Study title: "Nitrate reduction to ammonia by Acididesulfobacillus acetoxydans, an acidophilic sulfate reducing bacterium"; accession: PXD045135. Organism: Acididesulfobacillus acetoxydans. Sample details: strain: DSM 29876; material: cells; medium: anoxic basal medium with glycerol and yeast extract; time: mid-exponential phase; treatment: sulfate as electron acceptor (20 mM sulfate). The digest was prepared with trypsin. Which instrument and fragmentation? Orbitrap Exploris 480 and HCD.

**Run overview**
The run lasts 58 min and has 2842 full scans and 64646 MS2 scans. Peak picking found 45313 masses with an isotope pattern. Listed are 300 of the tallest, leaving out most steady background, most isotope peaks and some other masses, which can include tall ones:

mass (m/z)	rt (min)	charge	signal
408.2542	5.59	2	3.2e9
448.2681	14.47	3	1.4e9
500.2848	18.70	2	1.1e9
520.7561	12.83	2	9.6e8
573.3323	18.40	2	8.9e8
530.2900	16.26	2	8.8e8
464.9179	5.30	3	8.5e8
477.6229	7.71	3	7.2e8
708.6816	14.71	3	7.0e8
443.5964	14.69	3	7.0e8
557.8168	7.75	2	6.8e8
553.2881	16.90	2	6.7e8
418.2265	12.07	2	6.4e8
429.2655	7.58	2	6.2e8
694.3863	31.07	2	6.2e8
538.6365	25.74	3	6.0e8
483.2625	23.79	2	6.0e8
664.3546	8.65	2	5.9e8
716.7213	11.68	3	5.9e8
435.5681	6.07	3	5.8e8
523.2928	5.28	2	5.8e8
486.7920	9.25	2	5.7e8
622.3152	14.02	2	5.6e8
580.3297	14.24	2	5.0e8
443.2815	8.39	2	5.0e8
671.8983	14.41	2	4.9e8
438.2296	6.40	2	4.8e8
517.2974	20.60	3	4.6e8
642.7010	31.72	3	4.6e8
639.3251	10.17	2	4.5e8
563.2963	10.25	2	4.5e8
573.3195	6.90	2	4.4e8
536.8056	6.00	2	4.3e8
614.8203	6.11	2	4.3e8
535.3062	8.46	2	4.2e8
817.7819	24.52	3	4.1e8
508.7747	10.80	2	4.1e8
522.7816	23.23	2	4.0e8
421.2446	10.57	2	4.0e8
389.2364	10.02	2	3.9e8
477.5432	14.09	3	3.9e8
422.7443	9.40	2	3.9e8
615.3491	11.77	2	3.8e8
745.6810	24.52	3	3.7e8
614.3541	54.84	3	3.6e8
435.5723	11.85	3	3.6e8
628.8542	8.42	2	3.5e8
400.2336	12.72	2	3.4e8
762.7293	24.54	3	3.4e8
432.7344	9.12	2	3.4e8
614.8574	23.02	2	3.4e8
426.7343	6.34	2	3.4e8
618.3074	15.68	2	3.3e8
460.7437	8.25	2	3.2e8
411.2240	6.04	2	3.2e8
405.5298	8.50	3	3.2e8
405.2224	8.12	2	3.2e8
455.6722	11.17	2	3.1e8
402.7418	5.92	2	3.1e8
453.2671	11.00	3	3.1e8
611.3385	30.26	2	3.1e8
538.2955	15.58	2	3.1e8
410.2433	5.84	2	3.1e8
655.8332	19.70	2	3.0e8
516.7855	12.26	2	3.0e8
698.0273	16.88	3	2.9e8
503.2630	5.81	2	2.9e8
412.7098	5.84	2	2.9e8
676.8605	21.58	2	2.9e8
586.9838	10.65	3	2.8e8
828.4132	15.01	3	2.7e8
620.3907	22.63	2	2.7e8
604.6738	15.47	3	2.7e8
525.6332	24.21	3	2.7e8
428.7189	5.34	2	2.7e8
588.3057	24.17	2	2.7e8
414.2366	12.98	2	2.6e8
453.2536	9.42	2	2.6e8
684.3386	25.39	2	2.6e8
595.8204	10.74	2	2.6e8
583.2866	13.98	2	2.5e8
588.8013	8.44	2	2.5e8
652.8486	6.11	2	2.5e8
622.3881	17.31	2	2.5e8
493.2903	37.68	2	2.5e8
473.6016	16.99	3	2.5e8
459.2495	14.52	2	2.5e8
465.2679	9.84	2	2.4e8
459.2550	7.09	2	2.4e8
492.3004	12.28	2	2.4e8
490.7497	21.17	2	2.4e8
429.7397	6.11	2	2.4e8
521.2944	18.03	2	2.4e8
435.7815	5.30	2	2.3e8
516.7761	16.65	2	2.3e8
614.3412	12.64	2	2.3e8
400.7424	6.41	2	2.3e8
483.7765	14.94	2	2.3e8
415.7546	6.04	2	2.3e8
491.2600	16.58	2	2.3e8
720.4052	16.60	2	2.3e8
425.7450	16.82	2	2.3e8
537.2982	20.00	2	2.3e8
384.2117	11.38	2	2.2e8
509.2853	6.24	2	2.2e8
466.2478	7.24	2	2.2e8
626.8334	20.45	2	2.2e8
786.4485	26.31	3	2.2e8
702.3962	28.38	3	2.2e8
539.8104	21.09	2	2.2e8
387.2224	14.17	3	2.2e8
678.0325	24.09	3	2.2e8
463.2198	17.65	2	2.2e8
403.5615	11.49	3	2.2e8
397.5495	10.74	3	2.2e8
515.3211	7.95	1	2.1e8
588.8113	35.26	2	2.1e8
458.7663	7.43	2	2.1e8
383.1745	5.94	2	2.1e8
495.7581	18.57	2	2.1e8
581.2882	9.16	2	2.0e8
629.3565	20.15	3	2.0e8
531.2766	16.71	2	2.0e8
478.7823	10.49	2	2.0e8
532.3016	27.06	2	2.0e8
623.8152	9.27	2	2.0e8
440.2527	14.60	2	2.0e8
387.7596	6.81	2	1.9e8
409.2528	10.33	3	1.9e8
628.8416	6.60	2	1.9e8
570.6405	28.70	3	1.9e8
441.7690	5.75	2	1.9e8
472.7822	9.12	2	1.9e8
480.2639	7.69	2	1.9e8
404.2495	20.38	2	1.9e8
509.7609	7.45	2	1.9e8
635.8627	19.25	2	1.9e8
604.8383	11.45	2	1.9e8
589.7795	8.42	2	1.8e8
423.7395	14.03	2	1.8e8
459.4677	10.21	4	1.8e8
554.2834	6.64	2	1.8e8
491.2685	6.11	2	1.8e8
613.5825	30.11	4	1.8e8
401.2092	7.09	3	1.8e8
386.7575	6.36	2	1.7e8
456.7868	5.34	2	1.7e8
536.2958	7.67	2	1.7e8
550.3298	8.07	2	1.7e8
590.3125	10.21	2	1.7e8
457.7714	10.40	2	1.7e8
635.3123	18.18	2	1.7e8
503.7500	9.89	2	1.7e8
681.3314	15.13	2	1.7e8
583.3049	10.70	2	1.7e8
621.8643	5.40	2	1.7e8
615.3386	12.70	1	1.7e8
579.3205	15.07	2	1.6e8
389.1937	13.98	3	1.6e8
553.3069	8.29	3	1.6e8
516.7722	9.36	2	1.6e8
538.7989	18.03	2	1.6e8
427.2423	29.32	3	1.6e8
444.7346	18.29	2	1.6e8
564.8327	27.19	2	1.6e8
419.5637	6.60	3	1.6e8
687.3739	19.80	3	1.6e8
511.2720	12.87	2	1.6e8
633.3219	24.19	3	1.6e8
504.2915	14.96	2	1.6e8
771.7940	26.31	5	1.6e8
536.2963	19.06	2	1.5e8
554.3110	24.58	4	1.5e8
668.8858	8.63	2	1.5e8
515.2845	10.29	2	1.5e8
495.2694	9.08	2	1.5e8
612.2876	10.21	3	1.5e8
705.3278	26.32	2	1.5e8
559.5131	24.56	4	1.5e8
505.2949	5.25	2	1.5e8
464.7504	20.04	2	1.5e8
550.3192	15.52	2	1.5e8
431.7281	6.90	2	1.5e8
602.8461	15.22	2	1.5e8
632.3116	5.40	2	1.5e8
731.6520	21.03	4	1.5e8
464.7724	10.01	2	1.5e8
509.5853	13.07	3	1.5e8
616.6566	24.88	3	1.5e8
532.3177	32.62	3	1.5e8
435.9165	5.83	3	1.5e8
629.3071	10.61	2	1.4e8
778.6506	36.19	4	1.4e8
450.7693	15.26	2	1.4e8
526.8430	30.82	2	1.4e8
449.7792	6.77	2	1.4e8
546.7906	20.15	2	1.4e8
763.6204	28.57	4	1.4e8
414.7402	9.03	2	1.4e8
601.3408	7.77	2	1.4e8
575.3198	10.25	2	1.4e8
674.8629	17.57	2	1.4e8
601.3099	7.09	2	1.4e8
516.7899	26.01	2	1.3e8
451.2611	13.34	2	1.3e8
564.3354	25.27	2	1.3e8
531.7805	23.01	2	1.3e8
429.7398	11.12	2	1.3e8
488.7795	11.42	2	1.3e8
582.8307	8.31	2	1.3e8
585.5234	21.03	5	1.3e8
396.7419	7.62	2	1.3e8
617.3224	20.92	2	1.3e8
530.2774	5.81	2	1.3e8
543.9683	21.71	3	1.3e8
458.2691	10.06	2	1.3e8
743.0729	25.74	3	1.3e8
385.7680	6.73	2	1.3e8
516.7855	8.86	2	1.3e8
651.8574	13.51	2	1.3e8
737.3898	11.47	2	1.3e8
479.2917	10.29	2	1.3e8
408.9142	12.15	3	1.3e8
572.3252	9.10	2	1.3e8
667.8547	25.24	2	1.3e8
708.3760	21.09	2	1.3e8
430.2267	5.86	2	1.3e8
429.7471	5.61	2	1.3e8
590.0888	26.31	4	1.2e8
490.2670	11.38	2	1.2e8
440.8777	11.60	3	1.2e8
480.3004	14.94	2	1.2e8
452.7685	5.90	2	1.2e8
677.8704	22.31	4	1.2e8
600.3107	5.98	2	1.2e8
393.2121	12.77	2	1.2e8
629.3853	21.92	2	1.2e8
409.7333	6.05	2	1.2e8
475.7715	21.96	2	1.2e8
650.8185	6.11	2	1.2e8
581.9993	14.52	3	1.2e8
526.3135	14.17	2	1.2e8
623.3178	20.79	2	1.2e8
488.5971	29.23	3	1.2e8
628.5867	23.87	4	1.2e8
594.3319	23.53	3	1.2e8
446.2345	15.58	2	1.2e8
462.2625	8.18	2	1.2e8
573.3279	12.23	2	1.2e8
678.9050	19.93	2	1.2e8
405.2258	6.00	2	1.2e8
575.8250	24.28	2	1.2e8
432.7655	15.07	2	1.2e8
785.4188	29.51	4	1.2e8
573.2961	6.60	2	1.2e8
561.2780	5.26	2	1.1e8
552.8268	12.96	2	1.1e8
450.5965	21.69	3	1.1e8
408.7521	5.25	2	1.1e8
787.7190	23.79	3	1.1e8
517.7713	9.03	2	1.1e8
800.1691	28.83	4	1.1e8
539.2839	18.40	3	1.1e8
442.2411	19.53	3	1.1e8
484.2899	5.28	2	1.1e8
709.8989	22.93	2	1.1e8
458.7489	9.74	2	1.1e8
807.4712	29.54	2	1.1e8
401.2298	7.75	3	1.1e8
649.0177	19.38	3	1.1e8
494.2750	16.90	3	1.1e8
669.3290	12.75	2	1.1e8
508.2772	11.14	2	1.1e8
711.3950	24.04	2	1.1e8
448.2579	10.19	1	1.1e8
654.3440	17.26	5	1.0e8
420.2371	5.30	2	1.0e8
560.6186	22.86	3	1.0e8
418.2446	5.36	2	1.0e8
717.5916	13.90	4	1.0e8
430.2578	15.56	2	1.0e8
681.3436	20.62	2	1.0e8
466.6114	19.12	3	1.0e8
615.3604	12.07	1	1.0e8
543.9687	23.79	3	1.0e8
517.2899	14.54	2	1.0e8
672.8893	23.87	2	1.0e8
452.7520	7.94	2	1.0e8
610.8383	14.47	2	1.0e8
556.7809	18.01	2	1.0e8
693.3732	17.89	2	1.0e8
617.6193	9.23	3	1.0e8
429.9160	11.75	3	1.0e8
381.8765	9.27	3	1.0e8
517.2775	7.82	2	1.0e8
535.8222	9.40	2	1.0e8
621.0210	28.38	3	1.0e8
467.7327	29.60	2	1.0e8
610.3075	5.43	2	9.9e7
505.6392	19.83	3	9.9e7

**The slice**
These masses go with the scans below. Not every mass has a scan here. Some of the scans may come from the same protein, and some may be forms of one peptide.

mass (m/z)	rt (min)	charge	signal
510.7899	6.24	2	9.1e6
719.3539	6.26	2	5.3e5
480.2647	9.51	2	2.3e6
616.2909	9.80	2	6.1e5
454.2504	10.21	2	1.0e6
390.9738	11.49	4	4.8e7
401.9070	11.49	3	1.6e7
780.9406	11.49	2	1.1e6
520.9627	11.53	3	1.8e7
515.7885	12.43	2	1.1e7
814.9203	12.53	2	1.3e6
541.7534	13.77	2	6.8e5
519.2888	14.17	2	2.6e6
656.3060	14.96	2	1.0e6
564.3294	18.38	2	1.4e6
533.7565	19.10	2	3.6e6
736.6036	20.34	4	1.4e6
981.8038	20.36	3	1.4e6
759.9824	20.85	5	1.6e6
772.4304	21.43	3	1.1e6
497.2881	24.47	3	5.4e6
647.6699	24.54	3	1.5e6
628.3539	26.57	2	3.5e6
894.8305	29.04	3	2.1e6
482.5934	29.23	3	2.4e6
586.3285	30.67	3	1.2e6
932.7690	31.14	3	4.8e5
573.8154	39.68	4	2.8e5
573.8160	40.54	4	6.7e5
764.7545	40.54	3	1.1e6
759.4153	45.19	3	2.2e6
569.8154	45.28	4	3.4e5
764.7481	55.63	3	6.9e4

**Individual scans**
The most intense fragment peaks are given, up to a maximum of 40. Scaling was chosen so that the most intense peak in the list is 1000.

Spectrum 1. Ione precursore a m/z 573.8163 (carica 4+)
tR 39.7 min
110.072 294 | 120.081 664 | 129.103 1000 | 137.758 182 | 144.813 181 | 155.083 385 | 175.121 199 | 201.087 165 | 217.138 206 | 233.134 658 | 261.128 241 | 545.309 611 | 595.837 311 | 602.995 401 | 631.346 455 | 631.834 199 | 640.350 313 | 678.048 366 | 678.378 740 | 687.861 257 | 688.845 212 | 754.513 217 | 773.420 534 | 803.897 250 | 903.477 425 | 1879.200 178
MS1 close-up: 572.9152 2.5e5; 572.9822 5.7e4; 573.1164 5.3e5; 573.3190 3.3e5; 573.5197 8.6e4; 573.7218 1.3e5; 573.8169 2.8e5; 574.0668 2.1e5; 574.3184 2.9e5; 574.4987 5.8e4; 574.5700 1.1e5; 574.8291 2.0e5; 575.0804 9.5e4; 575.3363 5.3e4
Fragment matches: 175.121 is y1 +R, 545.309 is y5, 773.420 is y7 +DI, 903.477 is y16^2, 640.350 is y17^3 +I, 678.048 is y18^3 +I, 261.128 is b2 +M[Oxidation]I, 687.861 is b12-NH3^2, 233.134 is a2, 201.087 is internal EA, 120.081 is imm F, 678.378 is y18^3+i
Assignment: M[Oxidation]IIIGERINGMFKDIGEALR [good]
Source protein: Dihydropteroate synthase, DHPS (DEACI_1300, A0A8S0XC08)

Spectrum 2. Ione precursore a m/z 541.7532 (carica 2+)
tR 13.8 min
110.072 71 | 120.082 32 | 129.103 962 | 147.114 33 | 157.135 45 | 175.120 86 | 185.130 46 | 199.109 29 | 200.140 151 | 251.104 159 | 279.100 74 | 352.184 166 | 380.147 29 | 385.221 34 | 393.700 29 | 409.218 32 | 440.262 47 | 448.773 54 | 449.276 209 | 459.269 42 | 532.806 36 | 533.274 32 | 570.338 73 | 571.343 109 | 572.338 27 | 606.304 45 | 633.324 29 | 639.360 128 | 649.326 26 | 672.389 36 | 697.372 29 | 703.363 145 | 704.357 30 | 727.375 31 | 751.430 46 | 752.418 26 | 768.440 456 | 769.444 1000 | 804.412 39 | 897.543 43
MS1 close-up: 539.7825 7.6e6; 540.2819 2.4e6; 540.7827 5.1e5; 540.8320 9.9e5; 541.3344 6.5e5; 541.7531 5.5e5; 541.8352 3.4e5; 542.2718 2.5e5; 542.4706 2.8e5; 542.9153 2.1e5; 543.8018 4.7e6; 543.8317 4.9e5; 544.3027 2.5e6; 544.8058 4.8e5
Fragment matches: 175.120 is y1 +R, 459.269 is y4 +GLN, 606.304 is y5 +M[Oxidation], 703.363 is y6 +P, 352.184 is y6^2, 804.412 is y7 +T, 279.100 is b2 +DY, 380.147 is b3 +T, 385.221 is y3-NH3, 639.360 is y6-CH4SO, 393.700 is y7-H2O^2, 251.104 is a2
Assignment: DYTPM[Oxidation]GLNR [firm]
Source protein: Penicillin-binding protein 1A (DEACI_2858, A0A8S0Y3L3)

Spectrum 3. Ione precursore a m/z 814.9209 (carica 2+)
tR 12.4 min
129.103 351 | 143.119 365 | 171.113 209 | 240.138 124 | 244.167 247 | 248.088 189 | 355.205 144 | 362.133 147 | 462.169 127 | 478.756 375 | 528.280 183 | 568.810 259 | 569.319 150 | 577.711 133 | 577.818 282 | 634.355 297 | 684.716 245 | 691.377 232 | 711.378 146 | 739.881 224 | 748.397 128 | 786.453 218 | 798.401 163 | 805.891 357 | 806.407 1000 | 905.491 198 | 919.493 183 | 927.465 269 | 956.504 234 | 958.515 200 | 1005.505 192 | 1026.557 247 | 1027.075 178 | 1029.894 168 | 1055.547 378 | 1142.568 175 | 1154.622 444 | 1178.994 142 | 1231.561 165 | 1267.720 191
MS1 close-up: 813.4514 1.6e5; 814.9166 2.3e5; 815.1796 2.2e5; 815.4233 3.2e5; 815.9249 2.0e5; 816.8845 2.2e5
Fragment matches: 248.088 is y2 +ND, 362.133 is y3 +N, 1231.561 is y11, 711.378 is b7, 798.401 is b8 +S, 927.465 is b9 +E, 1055.547 is b10 +K, 528.280 is b10^2, 1154.622 is b11 +V, 577.818 is b11^2, 1267.720 is b12 +L, 634.355 is b12^2, 691.377 is b13^2 +N, 748.397 is b14^2 +N, 568.810 is b11-H2O^2, 739.881 is b14-NH3^2, 806.407 is parent-NH3^2, 143.119 is internal GI-CO, 171.113 is internal GI
Assignment: AGIRSPESEKVLNND [firm]
Source protein: Cation diffusion facilitator transporter (DEACI_2370, A0A8S0VX89)

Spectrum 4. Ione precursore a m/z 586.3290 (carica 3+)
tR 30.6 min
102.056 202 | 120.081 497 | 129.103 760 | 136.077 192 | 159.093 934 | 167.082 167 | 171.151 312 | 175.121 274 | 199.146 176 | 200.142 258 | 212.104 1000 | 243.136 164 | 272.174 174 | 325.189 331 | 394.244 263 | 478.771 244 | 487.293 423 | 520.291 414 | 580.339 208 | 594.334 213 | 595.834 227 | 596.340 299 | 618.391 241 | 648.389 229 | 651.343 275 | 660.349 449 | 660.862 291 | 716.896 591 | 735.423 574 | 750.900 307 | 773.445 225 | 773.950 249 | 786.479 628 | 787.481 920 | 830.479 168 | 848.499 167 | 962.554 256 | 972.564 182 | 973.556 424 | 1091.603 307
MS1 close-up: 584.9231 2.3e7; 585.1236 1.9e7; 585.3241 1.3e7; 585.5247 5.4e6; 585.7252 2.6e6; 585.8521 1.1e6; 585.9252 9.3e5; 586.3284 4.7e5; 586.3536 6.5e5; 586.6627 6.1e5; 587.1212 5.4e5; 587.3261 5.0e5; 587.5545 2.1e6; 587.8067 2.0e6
Fragment matches: 175.121 is y1 +R, 272.174 is y2 +P, 520.291 is y4 +TF, 648.389 is y5 +K, 735.423 is y6 +S, 848.499 is y7 +L, 962.554 is y8 +N, 1091.603 is y9 +E, 595.834 is y10^2 +V, 660.349 is y11^2 +E, 716.896 is y12^2 +L, 773.445 is y13^2 +I, 212.104 is b2 +PN, 325.189 is b3 +I, 830.479 is y7-H2O, 651.343 is y11-H2O^2, 660.862 is b12-H2O^2, 243.136 is internal LE, 102.056 is imm E, 120.081 is imm F, 596.340 is y10^2+i, 773.950 is y13^2+i
Assignment: PNILEVENLSKTFPR [firm]
Source protein: ABC transporter (DEACI_3480, A0A8S0WA09)

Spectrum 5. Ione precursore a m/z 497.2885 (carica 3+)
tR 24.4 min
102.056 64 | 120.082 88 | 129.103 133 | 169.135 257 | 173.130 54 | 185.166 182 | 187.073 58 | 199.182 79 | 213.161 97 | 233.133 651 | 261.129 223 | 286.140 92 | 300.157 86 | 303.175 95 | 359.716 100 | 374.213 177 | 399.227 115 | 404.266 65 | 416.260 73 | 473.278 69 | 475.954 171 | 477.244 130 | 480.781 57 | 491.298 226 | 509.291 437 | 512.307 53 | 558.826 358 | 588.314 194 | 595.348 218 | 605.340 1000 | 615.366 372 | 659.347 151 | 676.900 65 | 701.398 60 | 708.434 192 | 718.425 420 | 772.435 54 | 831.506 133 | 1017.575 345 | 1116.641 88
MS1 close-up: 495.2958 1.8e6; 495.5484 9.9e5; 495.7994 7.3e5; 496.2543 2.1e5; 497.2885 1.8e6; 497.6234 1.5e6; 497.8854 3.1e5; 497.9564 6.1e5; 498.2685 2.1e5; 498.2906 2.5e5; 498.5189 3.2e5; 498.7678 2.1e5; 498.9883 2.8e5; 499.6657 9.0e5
Fragment matches: 404.266 is y3 +TRK, 491.298 is y4 +S, 605.340 is y5 +N, 303.175 is y5^2, 718.425 is y6 +I, 359.716 is y6^2, 831.506 is y7 +L, 416.260 is y7^2, 480.781 is y8^2 +E, 1017.575 is y9 +G, 509.291 is y9^2, 1116.641 is y10 +V, 558.826 is y10^2, 615.366 is y11^2 +I, 261.129 is b2 +M[Oxidation]I, 374.213 is b3 +I, 473.278 is b4 +V, 659.347 is b6 +GE, 772.435 is b7 +L, 129.103 is y1-H2O, 588.314 is y5-NH3, 701.398 is y6-NH3, 595.348 is b6-CH4SO, 708.434 is b7-CH4SO, 233.133 is a2, 475.954 is parent-CH4SO^3, 185.166 is internal IV-CO, 187.073 is internal GE, 213.161 is internal IV, 286.140 is internal VGE, 300.157 is internal GEL, 399.227 is internal IVGE, 102.056 is imm E
Assignment: M[Oxidation]IIVGELINSTRK [good]
Source protein: Pterin binding enzyme (DEACI_0769, A0A8S0Y358)

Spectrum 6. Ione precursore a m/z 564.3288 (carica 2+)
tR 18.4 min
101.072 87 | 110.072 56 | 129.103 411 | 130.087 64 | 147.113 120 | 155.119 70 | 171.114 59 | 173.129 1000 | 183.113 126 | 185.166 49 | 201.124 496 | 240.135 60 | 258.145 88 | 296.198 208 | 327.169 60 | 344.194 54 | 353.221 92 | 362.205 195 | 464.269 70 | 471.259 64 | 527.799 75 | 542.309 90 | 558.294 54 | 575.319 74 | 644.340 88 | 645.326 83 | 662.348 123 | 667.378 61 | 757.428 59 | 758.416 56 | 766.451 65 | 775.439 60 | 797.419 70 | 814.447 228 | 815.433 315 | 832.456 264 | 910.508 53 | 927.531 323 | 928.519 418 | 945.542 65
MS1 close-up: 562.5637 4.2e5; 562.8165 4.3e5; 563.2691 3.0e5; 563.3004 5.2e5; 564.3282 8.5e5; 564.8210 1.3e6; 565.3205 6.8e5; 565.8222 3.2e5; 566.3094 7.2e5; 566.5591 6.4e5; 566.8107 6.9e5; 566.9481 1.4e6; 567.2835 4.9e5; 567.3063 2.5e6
Fragment matches: none made
Assignment: not identified

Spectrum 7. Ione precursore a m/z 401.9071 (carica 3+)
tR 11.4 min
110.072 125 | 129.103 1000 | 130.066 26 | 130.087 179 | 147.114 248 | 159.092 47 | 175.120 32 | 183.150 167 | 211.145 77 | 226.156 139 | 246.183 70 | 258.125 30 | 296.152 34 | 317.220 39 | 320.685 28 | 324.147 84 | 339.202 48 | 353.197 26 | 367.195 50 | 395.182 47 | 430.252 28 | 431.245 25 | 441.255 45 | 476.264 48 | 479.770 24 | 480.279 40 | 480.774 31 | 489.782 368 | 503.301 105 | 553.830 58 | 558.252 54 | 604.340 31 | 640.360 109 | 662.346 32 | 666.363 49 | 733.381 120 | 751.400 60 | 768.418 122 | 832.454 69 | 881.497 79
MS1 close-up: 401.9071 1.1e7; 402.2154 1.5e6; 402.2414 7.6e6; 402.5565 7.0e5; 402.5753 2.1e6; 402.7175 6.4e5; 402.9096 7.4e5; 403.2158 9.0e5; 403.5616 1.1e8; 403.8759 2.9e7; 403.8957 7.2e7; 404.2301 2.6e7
Fragment matches: 147.114 is y1 +K, 246.183 is y2 +V, 317.220 is y3 +A, 503.301 is y4 +W, 640.360 is y5 +H, 320.685 is y5^2, 768.418 is y6 +Q, 881.497 is y7 +L, 441.255 is y7^2, 489.782 is y8^2 +P, 553.830 is y9^2 +K, 226.156 is b2 +PK, 479.770 is b8^2, 129.103 is y1-H2O, 130.087 is y1-NH3, 751.400 is y6-NH3, 183.150 is internal PL-CO, 211.145 is internal PL, 258.125 is internal WA, 296.152 is internal HW-CO, 324.147 is internal HW, 339.202 is internal PLQ, 395.182 is internal HWA, 476.264 is internal PLQH, 662.346 is internal PLQHW, 733.381 is internal PLQHWA, 110.072 is imm H, 159.092 is imm W
Assignment: PKPLQHWAVK [firm]
Source protein: Dihydropteroate synthase, DHPS (DEACI_1300, A0A8S0XC08)

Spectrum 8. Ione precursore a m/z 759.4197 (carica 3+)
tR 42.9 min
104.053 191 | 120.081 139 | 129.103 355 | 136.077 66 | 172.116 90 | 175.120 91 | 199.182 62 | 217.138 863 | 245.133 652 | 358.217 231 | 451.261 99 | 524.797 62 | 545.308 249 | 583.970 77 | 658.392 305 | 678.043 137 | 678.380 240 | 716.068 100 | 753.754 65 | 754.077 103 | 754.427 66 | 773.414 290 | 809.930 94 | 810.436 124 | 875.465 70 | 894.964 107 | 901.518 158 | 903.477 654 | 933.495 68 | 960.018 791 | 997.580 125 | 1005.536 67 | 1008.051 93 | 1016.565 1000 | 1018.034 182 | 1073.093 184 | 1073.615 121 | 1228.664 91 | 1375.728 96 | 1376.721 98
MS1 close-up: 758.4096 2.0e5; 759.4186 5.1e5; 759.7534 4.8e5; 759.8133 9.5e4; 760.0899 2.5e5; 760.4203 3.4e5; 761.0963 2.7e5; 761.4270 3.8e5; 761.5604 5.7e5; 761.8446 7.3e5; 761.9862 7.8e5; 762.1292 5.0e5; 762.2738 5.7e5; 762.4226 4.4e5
Relative to scan 1, this peptide measures about 16.00 Da lighter. Shared peaks include that scan's y1, y5, y7, y16^2 and y18^3. Moved by the same mass: scan 1's b2 to 245.133.
Fragment matches: 175.120 is y1 +R, 545.308 is y5, 658.392 is y6 +I, 773.414 is y7 +D, 901.518 is y8 +K, 451.261 is y8^2, 524.797 is y9^2 +F, 810.436 is y14^2, 903.477 is y16^2 +GE, 960.018 is y17^2 +I, 1016.565 is y18^2 +I, 678.043 is y18^3, 1073.093 is y19^2 +I, 245.133 is b2 +MI, 358.217 is b3 +I, 1228.664 is b11, 1375.728 is b12 +F, 809.930 is b14^2 +KD, 894.964 is y16-NH3^2, 1008.051 is y18-NH3^2, 217.138 is a2, 104.053 is imm M, 120.081 is imm F, 678.380 is y18^3+i, 1376.721 is b12+i
Assignment: MIIIGERINGMFKDIGEALR [firm]
Source protein: Dihydropteroate synthase, DHPS (DEACI_1300, A0A8S0XC08)

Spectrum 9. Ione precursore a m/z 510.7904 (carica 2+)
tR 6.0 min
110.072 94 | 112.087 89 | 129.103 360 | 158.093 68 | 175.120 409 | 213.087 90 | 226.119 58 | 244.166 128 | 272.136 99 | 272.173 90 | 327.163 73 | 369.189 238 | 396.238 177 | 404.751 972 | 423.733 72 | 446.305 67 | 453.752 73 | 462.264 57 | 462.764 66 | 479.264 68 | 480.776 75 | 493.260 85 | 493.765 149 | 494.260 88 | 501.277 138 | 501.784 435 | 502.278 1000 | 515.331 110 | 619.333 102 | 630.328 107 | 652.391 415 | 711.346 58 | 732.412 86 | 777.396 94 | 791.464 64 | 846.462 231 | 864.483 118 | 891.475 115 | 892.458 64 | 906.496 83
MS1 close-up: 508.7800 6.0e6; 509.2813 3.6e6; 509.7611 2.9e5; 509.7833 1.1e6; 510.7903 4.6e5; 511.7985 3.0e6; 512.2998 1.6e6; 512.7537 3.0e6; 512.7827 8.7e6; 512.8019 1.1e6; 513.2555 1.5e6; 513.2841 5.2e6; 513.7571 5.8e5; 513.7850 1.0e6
Fragment matches: 175.120 is y1 +R, 515.331 is y4 +LIN, 652.391 is y5 +H, 404.751 is y6^2 +R, 462.264 is y7^2 +D, 213.087 is b2 +PD, 369.189 is b3 +R, 619.333 is b5 +HL, 732.412 is b6 +I, 846.462 is b7 +N, 423.733 is b7^2, 158.093 is y1-NH3, 272.136 is y2-NH3, 791.464 is y6-NH3, 396.238 is y6-NH3^2, 906.496 is y7-NH3, 453.752 is y7-NH3^2, 501.784 is parent-H2O^2, 502.278 is parent-NH3^2, 110.072 is imm H, 112.087 is imm R-NH3, 462.764 is y7^2+i
Assignment: PDRHLINR [firm]
Source protein: Dihydropteroate synthase, DHPS (DEACI_1300, A0A8S0XC08)

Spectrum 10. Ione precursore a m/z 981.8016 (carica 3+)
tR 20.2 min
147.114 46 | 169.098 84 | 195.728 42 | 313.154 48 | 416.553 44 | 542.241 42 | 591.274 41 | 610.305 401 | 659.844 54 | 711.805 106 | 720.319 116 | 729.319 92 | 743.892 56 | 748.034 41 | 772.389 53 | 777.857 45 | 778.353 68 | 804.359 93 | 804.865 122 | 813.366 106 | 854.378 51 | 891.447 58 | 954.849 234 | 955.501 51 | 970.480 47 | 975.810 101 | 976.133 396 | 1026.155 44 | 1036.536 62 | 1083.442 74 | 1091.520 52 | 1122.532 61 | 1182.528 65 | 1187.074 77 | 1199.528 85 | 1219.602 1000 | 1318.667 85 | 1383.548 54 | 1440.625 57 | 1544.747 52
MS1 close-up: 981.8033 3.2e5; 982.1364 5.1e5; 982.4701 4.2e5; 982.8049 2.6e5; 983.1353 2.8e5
Fragment matches: 147.114 is y1 +K, 1122.532 is y9, 1219.602 is y10 +P, 610.305 is y10^2, 1318.667 is y11 +V, 659.844 is y11^2, 743.892 is y13^2 +PA, 772.389 is y14^2 +G, 1036.536 is y19^2, 1199.528 is b11, 729.319 is b14^2 +NSG, 777.857 is b15^2 +P, 813.366 is b16^2 +A, 1083.442 is b10-NH3, 1182.528 is b11-NH3, 591.274 is b11-H2O^2, 1440.625 is b14-NH3, 720.319 is b14-H2O^2, 804.359 is b16-H2O^2, 804.865 is b16-NH3^2, 854.378 is b17-NH3^2, 975.810 is parent-H2O^3, 976.133 is parent-NH3^3, 169.098 is internal PA, 313.154 is internal SGPA, 778.353 is b15^2+i
Assignment: QEEGGAHYLDVNSGPAVPTEERPEAYK [good]
Source protein: Dihydropteroate synthase, DHPS (DEACI_1300, A0A8S0XC08)

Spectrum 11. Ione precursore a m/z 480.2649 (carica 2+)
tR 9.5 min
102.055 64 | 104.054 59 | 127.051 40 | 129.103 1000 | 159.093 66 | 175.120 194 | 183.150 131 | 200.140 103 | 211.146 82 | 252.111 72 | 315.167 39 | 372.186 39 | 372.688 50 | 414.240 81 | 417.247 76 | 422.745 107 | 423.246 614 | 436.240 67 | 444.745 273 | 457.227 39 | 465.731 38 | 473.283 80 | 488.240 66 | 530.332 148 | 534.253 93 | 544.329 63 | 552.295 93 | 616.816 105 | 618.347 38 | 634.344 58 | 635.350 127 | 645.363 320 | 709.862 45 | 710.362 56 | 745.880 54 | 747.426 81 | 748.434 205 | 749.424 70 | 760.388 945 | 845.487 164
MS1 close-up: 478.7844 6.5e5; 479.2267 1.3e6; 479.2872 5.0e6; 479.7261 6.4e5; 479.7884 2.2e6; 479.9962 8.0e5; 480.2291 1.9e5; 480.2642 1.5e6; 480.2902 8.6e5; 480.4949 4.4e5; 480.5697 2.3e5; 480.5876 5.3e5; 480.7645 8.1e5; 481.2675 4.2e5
Fragment matches: 175.120 is y1 +R, 417.247 is y3 +LE, 530.332 is y4 +I, 645.363 is y5 +D, 760.388 is y6 +D, 444.745 is y7^2 +K, 200.140 is b2 +AK, 315.167 is b3 +D, 372.186 is y6-NH3^2, 102.055 is imm E
Assignment: AKDDILER [firm]
Source protein: ABC transporter (DEACI_3480, A0A8S0WA09)

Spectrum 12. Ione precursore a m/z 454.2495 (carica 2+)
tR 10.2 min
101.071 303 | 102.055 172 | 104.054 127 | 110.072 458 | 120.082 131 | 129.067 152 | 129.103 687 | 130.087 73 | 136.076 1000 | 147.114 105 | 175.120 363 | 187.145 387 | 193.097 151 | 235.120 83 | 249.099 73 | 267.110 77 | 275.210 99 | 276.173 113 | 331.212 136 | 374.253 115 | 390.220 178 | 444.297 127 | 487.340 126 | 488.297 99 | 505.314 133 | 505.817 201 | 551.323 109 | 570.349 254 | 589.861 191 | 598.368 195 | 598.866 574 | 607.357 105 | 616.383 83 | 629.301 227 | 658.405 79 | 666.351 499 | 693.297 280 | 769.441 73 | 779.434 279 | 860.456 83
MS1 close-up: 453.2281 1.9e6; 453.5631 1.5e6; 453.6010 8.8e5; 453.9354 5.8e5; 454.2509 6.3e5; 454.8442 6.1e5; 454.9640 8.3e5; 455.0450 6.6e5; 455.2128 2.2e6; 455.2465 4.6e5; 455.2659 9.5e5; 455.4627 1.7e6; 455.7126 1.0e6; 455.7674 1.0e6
Fragment matches: 147.114 is y1 +K, 275.210 is y2 +K, 551.323 is y4 +EF, 666.351 is y5 +D, 779.434 is y6 +I, 390.220 is y6^2, 129.067 is b2 +GA, 129.103 is y1-H2O, 130.087 is y1-NH3, 101.071 is a2, 102.055 is imm E, 120.082 is imm F
Assignment: GAIDEFKK [firm]
Source protein: Periplasmic binding protein domain (DEACI_2058, A0A8S0WFV9)

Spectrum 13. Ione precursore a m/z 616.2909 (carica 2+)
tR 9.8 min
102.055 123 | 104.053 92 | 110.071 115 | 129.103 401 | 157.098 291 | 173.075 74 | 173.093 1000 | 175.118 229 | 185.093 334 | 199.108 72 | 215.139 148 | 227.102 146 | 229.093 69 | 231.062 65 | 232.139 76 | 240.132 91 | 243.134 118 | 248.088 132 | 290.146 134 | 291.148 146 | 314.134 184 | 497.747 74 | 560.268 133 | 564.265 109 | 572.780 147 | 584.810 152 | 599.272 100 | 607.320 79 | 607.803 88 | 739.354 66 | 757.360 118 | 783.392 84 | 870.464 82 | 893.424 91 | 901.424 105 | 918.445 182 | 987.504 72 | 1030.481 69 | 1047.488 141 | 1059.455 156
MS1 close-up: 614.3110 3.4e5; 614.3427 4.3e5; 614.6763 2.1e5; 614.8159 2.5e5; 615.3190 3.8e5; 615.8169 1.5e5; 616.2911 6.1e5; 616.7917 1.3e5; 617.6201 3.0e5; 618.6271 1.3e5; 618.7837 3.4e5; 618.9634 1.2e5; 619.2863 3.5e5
Compared with scan 3, this peptide measures about 397.26 Da lighter. The peaks in common include that scan's y2. Moved by the same mass: scan 3's b11 to 757.360 (b7 here), b12 to 870.464 (b8 here).
Fragment matches: 248.088 is y2 +ND, 918.445 is y8, 1047.488 is y9 +E, 572.780 is y10^2 +P, 185.093 is b2 +SP, 314.134 is b3 +E, 757.360 is b7, 870.464 is b8 +L, 231.062 is y2-NH3, 901.424 is y8-NH3, 1030.481 is y9-NH3, 564.265 is y10-NH3^2, 739.354 is b7-H2O, 157.098 is a2, 102.055 is imm E
Assignment: SPESEKVLNND [good]
Source protein: Cation diffusion facilitator transporter (DEACI_2370, A0A8S0VX89)

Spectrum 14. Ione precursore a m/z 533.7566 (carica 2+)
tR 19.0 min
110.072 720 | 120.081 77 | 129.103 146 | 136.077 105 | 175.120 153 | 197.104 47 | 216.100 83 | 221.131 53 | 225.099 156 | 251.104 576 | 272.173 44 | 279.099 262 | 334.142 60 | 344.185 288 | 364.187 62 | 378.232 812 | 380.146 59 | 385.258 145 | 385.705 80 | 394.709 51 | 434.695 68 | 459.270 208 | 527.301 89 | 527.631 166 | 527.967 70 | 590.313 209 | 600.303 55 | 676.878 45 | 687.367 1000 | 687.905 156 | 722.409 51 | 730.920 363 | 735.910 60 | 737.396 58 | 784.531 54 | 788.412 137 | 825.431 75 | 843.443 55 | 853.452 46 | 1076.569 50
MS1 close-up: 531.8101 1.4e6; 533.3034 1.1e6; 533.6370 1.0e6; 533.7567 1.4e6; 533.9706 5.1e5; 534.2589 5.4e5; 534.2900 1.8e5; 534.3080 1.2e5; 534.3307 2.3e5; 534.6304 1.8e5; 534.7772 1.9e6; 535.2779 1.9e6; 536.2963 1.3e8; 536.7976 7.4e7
Relative to scan 2, the neutral mass is about 15.99 Da lighter. Recurring here: scan 2's b2, b3, y1 and y4. Shifted by that mass, divided by the ion's charge: scan 2's y5 to 590.313, y6 to 687.367, y6^2 to 344.185, y7 to 788.412.
Fragment matches: 175.120 is y1 +R, 459.270 is y4 +GLN, 590.313 is y5 +M, 687.367 is y6 +P, 344.185 is y6^2, 788.412 is y7 +T, 394.709 is y7^2, 279.099 is b2 +DY, 380.146 is b3 +T, 385.705 is y7-H2O^2, 251.104 is a2, 136.077 is imm Y
Assignment: DYTPMGLNR [firm]
Source protein: Penicillin-binding protein 1A (DEACI_2858, A0A8S0Y3L3)

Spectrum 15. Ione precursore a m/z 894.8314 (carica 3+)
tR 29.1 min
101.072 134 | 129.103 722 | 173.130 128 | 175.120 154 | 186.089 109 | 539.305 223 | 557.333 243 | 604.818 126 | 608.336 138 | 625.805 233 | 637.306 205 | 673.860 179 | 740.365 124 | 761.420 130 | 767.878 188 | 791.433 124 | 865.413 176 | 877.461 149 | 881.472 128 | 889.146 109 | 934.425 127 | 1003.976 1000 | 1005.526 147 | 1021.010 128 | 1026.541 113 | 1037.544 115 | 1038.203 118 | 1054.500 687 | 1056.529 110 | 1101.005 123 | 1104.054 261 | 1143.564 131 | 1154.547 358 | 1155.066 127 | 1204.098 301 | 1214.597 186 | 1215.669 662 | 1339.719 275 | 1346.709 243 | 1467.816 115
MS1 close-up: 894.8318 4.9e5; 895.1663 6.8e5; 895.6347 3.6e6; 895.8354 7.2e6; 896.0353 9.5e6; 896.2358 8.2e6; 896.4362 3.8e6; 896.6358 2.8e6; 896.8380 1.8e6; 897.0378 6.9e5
Fragment matches: 557.333 is y5, 791.433 is y7 +YA, 1005.526 is y9 +VD, 1215.669 is y11 +PL, 608.336 is y11^2, 1339.719 is b12, 1467.816 is b13 +K, 129.103 is y1-H2O, 604.818 is b11-H2O^2, 889.146 is parent-NH3^3, 101.072 is imm Q
Assignment: AWQTLRQPGSTIKPLVDYAPALEK [tentative]
Source protein: Penicillin-binding protein 1A (DEACI_2858, A0A8S0Y3L3), if the peptide is right

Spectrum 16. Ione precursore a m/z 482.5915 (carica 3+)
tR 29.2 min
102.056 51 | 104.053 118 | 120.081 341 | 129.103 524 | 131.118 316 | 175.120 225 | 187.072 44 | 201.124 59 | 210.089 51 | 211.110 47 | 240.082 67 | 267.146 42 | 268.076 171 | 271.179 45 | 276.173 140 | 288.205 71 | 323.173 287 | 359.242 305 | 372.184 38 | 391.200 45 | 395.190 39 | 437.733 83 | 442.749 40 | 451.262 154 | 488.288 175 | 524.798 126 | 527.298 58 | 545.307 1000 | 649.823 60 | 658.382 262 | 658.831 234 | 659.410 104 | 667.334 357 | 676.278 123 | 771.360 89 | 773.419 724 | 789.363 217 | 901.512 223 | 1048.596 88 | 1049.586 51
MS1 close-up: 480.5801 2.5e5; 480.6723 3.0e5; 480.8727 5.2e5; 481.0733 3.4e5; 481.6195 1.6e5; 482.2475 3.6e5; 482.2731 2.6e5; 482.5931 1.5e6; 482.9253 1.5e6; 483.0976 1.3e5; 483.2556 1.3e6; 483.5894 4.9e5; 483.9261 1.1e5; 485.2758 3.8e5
Fragment matches: none made
Assignment: no reliable match

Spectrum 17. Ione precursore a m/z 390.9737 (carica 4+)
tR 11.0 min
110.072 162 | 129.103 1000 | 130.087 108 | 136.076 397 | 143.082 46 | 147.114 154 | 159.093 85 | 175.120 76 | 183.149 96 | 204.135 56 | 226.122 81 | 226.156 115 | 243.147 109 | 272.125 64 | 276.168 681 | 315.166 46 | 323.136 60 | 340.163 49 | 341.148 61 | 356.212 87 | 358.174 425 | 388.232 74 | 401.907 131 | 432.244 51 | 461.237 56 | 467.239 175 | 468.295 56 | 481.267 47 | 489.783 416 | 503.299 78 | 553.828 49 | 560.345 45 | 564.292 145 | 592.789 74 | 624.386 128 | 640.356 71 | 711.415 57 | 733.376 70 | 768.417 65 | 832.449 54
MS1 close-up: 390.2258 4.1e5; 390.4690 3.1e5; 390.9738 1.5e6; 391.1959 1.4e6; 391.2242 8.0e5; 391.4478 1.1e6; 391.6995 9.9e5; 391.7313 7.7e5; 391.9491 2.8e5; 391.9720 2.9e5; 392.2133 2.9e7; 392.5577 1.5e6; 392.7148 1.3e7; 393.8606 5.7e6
Relative to scan 7, this peptide measures about 357.17 Da heavier. The two peak together, so the shorter may have broken off the longer in the ion source. Recurring here: scan 7's y1, y4, y5, y6, y8^2 and y9^2.
Fragment matches: 147.114 is y1 +K, 503.299 is y4 +WAV, 640.356 is y5 +H, 768.417 is y6 +Q, 489.783 is y8^2 +PL, 553.828 is y9^2 +K, 401.907 is y10^3 +P, 243.147 is b2 +NK, 358.174 is b3 +D, 129.103 is y1-H2O, 130.087 is y1-NH3, 481.267 is y8-NH3^2, 226.122 is b2-NH3, 340.163 is b3-H2O, 341.148 is b3-NH3, 388.232 is b7-H2O^2, 733.376 is internal PLQHWA, 110.072 is imm H, 159.093 is imm W
Assignment: NKDPKPLQHWAVK [firm]
Source protein: Dihydropteroate synthase, DHPS (DEACI_1300, A0A8S0XC08)

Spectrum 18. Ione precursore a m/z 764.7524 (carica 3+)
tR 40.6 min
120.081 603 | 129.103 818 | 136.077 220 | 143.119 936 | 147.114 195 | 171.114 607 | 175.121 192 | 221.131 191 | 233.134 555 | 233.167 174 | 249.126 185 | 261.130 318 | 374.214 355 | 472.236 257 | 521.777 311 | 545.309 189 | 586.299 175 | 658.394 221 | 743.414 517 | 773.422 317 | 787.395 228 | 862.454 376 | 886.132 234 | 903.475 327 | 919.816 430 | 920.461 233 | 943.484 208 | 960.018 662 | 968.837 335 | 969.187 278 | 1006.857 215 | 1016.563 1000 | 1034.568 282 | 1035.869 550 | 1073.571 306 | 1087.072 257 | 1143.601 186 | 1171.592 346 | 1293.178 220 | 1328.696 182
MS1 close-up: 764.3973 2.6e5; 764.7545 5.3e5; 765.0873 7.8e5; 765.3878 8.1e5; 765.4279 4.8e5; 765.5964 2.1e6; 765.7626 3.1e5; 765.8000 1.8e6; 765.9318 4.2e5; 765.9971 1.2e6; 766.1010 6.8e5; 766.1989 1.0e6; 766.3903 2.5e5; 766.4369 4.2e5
Same neutral mass as scan 1, at another charge. The peaks in common include that scan's b2, y1, y5, y7 and y16^2.
Fragment matches: 175.121 is y1 +R, 545.309 is y5, 658.394 is y6 +I, 773.422 is y7 +D, 903.475 is y16^2, 960.018 is y17^2 +I, 1016.563 is y18^2 +I, 261.130 is b2 +M[Oxidation]I, 374.214 is b3 +I, 233.134 is a2, 743.414 is parent-CH4SO^3, 120.081 is imm F
Assignment: M[Oxidation]IIIGERINGMFKDIGEALR [good]
Source protein: Dihydropteroate synthase, DHPS (DEACI_1300, A0A8S0XC08)

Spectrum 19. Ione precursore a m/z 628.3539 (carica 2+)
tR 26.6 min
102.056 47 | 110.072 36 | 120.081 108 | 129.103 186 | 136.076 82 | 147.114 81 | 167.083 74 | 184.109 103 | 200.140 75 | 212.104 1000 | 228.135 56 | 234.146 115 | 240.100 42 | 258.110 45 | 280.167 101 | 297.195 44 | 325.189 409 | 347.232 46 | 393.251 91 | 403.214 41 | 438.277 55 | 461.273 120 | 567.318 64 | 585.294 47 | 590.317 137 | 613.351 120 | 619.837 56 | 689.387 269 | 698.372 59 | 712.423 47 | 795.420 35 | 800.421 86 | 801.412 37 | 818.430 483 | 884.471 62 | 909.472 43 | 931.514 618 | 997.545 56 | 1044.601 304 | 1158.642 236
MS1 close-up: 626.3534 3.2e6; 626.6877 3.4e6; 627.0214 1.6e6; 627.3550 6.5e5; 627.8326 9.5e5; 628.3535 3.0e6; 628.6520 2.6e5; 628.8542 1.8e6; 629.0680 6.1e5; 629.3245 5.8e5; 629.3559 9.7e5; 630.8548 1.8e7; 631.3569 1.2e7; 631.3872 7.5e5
Compared with scan 4, this peptide measures about 501.27 Da lighter. Shared peaks include that scan's b2 and b3. Shifted by that mass: that scan's y5 to 147.114 (y1 here), y6 to 234.146 (y2 here), y7 to 347.232 (y3 here), y8 to 461.273 (y4 here), y9 to 590.317 (y5 here).
Fragment matches: 147.114 is y1 +K, 234.146 is y2 +S, 347.232 is y3 +L, 461.273 is y4 +N, 590.317 is y5 +E, 689.387 is y6 +V, 818.430 is y7 +E, 931.514 is y8 +L, 1044.601 is y9 +I, 1158.642 is y10 +N, 212.104 is b2 +PN, 325.189 is b3 +I, 438.277 is b4 +L, 567.318 is b5 +E, 909.472 is b8 +VEN, 129.103 is y1-H2O, 800.421 is y7-H2O, 184.109 is a2, 297.195 is a3, 619.837 is parent-NH3^2, 200.140 is internal NI-CO, 228.135 is internal NI, 102.056 is imm E
Assignment: PNILEVENLSK [firm]
Source protein: ABC transporter (DEACI_3480, A0A8S0WA09)

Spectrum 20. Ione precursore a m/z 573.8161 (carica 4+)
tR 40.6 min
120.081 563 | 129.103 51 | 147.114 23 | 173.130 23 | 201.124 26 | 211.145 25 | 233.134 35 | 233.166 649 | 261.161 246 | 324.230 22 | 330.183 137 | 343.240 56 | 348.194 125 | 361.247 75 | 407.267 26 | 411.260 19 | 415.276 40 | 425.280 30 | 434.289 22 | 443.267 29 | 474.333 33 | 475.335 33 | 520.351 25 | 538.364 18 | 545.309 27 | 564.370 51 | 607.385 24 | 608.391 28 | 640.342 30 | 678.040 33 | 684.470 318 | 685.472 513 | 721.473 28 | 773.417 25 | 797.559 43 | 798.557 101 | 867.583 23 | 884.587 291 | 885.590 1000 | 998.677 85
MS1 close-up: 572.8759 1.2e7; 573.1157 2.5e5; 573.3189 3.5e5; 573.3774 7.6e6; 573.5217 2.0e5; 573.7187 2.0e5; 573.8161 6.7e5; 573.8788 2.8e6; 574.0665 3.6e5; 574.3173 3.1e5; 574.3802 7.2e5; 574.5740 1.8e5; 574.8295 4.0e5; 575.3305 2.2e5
Fragment matches: 545.309 is y5, 773.417 is y7 +DI, 640.342 is y17^3, 678.040 is y18^3 +I, 233.134 is a2, 120.081 is imm F
Assignment: M[Oxidation]IIIGERINGMFKDIGEALR [speculative] / MIIIGERINGM[Oxidation]FKDIGEALR [speculative]
Too few site-determining ions to place the modification firmly.
Source protein: Dihydropteroate synthase, DHPS (DEACI_1300, A0A8S0XC08), if the peptide is right
Apparently also in the isolation window: FLSLPIITLK/2 at m/z 572.88, with 147.114 is y1, 261.161 is b2, 348.194 is b3, 361.247 is y3, 684.470 is y6, 884.587 is y8

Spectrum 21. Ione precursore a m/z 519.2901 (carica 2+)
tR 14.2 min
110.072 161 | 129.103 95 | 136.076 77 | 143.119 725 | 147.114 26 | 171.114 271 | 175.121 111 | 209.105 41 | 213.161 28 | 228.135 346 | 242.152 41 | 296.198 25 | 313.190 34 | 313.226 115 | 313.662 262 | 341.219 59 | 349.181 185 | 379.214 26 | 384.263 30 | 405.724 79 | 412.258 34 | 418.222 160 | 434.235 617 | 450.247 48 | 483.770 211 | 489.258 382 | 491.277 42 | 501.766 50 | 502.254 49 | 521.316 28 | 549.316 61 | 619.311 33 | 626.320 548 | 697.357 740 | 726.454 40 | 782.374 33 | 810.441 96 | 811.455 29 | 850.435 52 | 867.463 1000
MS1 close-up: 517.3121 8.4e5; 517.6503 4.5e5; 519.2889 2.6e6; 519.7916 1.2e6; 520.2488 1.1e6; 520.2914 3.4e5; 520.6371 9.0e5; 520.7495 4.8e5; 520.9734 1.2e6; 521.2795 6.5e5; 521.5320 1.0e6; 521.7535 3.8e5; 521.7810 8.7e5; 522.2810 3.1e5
Fragment matches: 175.121 is y1 +R, 418.222 is y3 +GW, 489.258 is y4 +A, 626.320 is y5 +H, 313.662 is y5^2, 697.357 is y6 +A, 349.181 is y6^2, 810.441 is y7 +L, 405.724 is y7^2, 867.463 is y8 +G, 434.235 is y8^2, 483.770 is y9^2 +V, 171.114 is b2 +AV, 228.135 is b3 +G, 341.219 is b4 +L, 412.258 is b5 +A, 549.316 is b6 +H, 850.435 is y8-NH3, 143.119 is a2, 313.226 is a4, 384.263 is a5, 209.105 is internal AH, 242.152 is internal GLA, 379.214 is internal GLAH, 110.072 is imm H
Assignment: AVGLAHAGWR [firm]
Source protein: Purine nucleoside phosphorylase (DEACI_0178, A0A8S0Y068)

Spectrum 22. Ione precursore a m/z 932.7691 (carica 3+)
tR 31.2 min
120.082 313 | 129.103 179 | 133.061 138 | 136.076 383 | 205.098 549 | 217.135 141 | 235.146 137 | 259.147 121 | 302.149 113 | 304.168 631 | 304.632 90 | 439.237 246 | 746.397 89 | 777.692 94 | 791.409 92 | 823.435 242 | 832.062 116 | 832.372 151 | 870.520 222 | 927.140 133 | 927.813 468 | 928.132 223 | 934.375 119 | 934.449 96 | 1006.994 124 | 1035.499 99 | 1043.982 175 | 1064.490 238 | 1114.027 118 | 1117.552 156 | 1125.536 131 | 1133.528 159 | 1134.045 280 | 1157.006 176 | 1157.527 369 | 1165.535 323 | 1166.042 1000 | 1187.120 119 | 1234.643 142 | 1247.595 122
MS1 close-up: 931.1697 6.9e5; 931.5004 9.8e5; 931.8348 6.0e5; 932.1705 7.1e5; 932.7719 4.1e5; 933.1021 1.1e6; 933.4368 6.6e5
Fragment matches: 133.061 is y1 +N, 1165.535 is y21^2, 205.098 is b2 +FG, 304.168 is b3 +V, 1133.528 is y21-CH4SO^2, 1157.006 is y21-NH3^2, 302.149 is internal PFG, 120.082 is imm F, 136.076 is imm Y
Assignment: FGVYPFGAEM[Oxidation]VDRSNYKQIMGADAN [speculative] / FGVYPFGAEMVDRSNYKQIM[Oxidation]GADAN [speculative]
Too few site-determining ions to place the modification firmly.
Source protein: Periplasmic binding protein domain (DEACI_2058, A0A8S0WFV9), if the peptide is right

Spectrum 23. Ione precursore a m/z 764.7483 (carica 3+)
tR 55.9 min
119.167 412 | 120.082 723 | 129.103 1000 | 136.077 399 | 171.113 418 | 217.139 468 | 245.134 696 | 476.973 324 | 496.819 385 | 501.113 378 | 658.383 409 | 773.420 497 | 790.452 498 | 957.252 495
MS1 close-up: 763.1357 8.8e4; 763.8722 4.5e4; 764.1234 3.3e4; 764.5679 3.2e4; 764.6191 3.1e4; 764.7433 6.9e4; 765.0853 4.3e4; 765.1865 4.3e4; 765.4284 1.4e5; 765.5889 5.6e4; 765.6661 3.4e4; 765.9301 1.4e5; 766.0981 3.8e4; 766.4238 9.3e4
Against scan 8, the neutral mass is about 15.99 Da heavier. Recurring here: that scan's b2, y6 and y7.
Fragment matches: 658.383 is y6, 773.420 is y7 +D, 245.134 is b2 +MI, 217.139 is a2, 120.082 is imm F
Assignment: MIIIGERINGM[Oxidation]FKDIGEALR [tentative]
Source protein: Dihydropteroate synthase, DHPS (DEACI_1300, A0A8S0XC08), if the peptide is right

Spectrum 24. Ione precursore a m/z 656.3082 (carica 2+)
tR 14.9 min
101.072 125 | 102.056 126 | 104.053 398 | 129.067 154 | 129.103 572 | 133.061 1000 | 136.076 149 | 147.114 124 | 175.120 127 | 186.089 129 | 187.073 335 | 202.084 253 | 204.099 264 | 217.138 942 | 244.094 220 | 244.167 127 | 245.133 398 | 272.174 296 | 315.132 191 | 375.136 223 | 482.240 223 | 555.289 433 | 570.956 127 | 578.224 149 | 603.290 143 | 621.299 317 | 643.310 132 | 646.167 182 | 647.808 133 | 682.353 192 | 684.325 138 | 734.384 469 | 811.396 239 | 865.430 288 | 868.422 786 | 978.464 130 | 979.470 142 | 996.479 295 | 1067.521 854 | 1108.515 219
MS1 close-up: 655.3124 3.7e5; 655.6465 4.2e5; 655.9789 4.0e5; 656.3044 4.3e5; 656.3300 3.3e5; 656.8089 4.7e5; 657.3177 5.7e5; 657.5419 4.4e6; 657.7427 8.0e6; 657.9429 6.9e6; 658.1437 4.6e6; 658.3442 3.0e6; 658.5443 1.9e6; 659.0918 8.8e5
Fragment matches: 133.061 is y1 +N, 204.099 is y2 +A, 578.224 is y6, 202.084 is b2 +SN, 621.299 is b5 +YKQ, 734.384 is b6 +I, 865.430 is b7 +M, 1108.515 is b10 +GAD, 186.089 is y2-H2O, 187.073 is y2-NH3, 603.290 is b5-H2O, 244.094 is internal GAD, 315.132 is internal GADA, 375.136 is internal MGAD, 101.072 is imm Q, 104.053 is imm M, 136.076 is imm Y
Assignment: SNYKQIMGADAN [firm]
Source protein: Periplasmic binding protein domain (DEACI_2058, A0A8S0WFV9)
Apparently also in the isolation window: MIAQGETVSYGR/2 at m/z 656.33, with 175.120 is y1, 245.133 is b2, 482.240 is y4, 682.353 is y6, 811.396 is y7, 868.422 is y8, 996.479 is y9, 1067.521 is y10

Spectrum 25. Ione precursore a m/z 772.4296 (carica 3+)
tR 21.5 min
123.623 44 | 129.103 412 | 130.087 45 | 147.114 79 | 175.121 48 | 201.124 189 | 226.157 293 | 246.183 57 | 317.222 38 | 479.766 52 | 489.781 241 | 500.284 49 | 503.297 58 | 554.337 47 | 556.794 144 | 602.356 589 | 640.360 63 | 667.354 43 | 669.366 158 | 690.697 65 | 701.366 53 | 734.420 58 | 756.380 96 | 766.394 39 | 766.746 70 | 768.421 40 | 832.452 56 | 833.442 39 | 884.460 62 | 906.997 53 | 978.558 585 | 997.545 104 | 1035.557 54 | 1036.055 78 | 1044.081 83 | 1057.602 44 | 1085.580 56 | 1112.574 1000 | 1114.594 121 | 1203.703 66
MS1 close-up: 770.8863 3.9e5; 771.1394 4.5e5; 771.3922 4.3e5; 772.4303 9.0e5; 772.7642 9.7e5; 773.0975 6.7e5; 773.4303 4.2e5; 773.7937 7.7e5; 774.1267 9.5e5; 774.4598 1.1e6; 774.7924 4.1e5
Compared with scan 17, the neutral mass is about 754.40 Da heavier. Shared peaks include that scan's y1, y4, y5, y6 and y8^2. Shifted by that mass: scan 17's b2 to 997.545 (b9 here), b3 to 1112.574 (b10 here).
Fragment matches: 147.114 is y1 +K, 246.183 is y2 +V, 317.222 is y3 +A, 503.297 is y4 +W, 640.360 is y5 +H, 768.421 is y6 +Q, 978.558 is y8 +PL, 489.781 is y8^2, 1203.703 is y10 +PK, 602.356 is y10^2, 1044.081 is y18^2, 997.545 is b9, 1112.574 is b10 +D, 556.794 is b10^2, 669.366 is b12^2 +PK, 906.997 is b16^2, 1035.557 is b18^2 +WA, 129.103 is y1-H2O, 130.087 is y1-NH3, 201.124 is a2, 766.746 is parent-NH3^3, 226.157 is internal PK, 1036.055 is b18^2+i
Assignment: DIGEALRNKDPKPLQHWAVK [firm]
Source protein: Dihydropteroate synthase, DHPS (DEACI_1300, A0A8S0XC08)

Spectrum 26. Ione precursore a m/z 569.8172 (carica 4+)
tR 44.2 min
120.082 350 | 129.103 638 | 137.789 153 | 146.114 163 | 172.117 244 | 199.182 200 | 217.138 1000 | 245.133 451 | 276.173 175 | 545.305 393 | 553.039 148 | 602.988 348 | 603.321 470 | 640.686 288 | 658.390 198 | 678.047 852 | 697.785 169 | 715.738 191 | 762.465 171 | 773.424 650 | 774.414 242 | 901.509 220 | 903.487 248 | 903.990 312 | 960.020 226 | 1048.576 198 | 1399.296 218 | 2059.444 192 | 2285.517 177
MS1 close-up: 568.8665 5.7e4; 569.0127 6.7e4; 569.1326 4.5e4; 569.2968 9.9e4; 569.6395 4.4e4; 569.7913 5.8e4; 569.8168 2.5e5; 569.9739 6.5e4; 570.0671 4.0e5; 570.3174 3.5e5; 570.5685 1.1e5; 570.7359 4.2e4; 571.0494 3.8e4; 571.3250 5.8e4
Same neutral mass as scan 8, at another charge. The peaks in common include that scan's b2, y5, y6, y7, y8, y16^2, y17^2 and y18^3.
Fragment matches: 545.305 is y5, 658.390 is y6 +I, 773.424 is y7 +D, 901.509 is y8 +K, 1048.576 is y9 +F, 903.487 is y16^2, 960.020 is y17^2 +I, 678.047 is y18^3 +I, 715.738 is y19^3 +I, 245.133 is b2 +MI, 217.138 is a2, 276.173 is internal FK, 120.082 is imm F, 903.990 is y16^2+i
Assignment: MIIIGERINGMFKDIGEALR [good]
Source protein: Dihydropteroate synthase, DHPS (DEACI_1300, A0A8S0XC08)

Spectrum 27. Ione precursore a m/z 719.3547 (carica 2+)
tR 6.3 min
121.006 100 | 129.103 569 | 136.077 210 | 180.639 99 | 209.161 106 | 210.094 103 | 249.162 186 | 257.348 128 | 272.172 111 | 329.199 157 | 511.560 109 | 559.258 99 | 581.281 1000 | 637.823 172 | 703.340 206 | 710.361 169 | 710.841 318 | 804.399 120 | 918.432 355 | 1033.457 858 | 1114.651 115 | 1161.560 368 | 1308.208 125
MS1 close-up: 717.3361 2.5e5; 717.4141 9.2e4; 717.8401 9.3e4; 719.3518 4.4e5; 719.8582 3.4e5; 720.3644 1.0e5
Fragment matches: 272.172 is y2 +PR, 329.199 is y3 +G, 703.340 is y7, 804.399 is y8 +T, 918.432 is y9 +N, 1033.457 is y10 +D, 1161.560 is y11 +K, 581.281 is y11^2, 637.823 is y12^2 +L, 249.162 is a2, 710.841 is parent-NH3^2, 136.077 is imm Y
Assignment: YLKDNTSGTEGPR [firm]
Source protein: Penicillin-binding protein 1A (DEACI_2858, A0A8S0Y3L3)

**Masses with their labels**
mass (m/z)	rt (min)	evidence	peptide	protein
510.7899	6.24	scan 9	PDRHLINR	Dihydropteroate synthase, DHPS (A0A8S0XC08)
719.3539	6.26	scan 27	YLKDNTSGTEGPR	Penicillin-binding protein 1A (A0A8S0Y3L3)
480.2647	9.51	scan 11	AKDDILER	ABC transporter (A0A8S0WA09)
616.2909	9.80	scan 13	SPESEKVLNND	Cation diffusion facilitator transporter (A0A8S0VX89)
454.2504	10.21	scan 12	GAIDEFKK	Periplasmic binding protein domain (A0A8S0WFV9)
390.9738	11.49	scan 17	NKDPKPLQHWAVK	Dihydropteroate synthase, DHPS (A0A8S0XC08)
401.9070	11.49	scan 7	PKPLQHWAVK	Dihydropteroate synthase, DHPS (A0A8S0XC08)
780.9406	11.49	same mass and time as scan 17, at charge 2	NKDPKPLQHWAVK	Dihydropteroate synthase, DHPS (A0A8S0XC08)
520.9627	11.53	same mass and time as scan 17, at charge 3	NKDPKPLQHWAVK	Dihydropteroate synthase, DHPS (A0A8S0XC08)
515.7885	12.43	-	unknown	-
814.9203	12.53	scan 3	AGIRSPESEKVLNND	Cation diffusion facilitator transporter (A0A8S0VX89)
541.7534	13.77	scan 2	DYTPM[Oxidation]GLNR	Penicillin-binding protein 1A (A0A8S0Y3L3)
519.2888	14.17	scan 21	AVGLAHAGWR	Purine nucleoside phosphorylase (A0A8S0Y068)
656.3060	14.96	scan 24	SNYKQIMGADAN	Periplasmic binding protein domain (A0A8S0WFV9)
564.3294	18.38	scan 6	unknown	-
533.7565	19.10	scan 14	DYTPMGLNR	Penicillin-binding protein 1A (A0A8S0Y3L3)
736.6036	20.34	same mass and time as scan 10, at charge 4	QEEGGAHYLDVNSGPAVPTEERPEAYK	Dihydropteroate synthase, DHPS (A0A8S0XC08)
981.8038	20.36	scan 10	QEEGGAHYLDVNSGPAVPTEERPEAYK	Dihydropteroate synthase, DHPS (A0A8S0XC08)
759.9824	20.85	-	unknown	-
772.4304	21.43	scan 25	DIGEALRNKDPKPLQHWAVK	Dihydropteroate synthase, DHPS (A0A8S0XC08)
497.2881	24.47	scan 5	M[Oxidation]IIVGELINSTRK	Pterin binding enzyme (A0A8S0Y358)
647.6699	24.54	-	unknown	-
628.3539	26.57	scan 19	PNILEVENLSK	ABC transporter (A0A8S0WA09)
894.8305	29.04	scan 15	AWQTLRQPGSTIKPLVDYAPALEK (uncertain)	Penicillin-binding protein 1A (A0A8S0Y3L3), if the peptide is right
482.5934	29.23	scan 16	unknown	-
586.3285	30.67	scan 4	PNILEVENLSKTFPR	ABC transporter (A0A8S0WA09)
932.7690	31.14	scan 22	FGVYPFGAEM[Oxidation]VDRSNYKQIMGADAN (only a guess)	Periplasmic binding protein domain (A0A8S0WFV9), if the peptide is right
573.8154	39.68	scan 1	M[Oxidation]IIIGERINGMFKDIGEALR	Dihydropteroate synthase, DHPS (A0A8S0XC08)
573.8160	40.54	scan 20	M[Oxidation]IIIGERINGMFKDIGEALR (only a guess)	Dihydropteroate synthase, DHPS (A0A8S0XC08), if the peptide is right
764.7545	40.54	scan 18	M[Oxidation]IIIGERINGMFKDIGEALR	Dihydropteroate synthase, DHPS (A0A8S0XC08)
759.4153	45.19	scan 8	MIIIGERINGMFKDIGEALR	Dihydropteroate synthase, DHPS (A0A8S0XC08)
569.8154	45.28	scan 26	MIIIGERINGMFKDIGEALR	Dihydropteroate synthase, DHPS (A0A8S0XC08)
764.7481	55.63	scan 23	MIIIGERINGM[Oxidation]FKDIGEALR (uncertain)	Dihydropteroate synthase, DHPS (A0A8S0XC08), if the peptide is right

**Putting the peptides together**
- Scans 1, 7, 8, 9, 10, 17, 18, 25 and 26: 6 peptides of Dihydropteroate synthase, DHPS (DEACI_1300, A0A8S0XC08). These scans cover residues 1-60 and 207-214 of its 264 residues. Scans 20 and 23 may belong here too.
- Scans 2, 14 and 27: 2 peptides of Penicillin-binding protein 1A (DEACI_2858, A0A8S0Y3L3). These scans cover residues 372-380 and 865-877 of its 887 residues. Scan 15 may belong here too.
- Scans 3 and 13: 2 peptides of Cation diffusion facilitator transporter (DEACI_2370, A0A8S0VX89). These scans cover residues 314-328 of its 328 residues.
- Scans 4, 11 and 19: 3 peptides of ABC transporter (DEACI_3480, A0A8S0WA09). These scans cover residues 2-16 and 213-220 of its 288 residues.
- Scans 12 and 24: 2 peptides of Periplasmic binding protein domain (DEACI_2058, A0A8S0WFV9). These scans cover residues 193-200 and 339-350 of its 350 residues. Scan 22 may belong here too.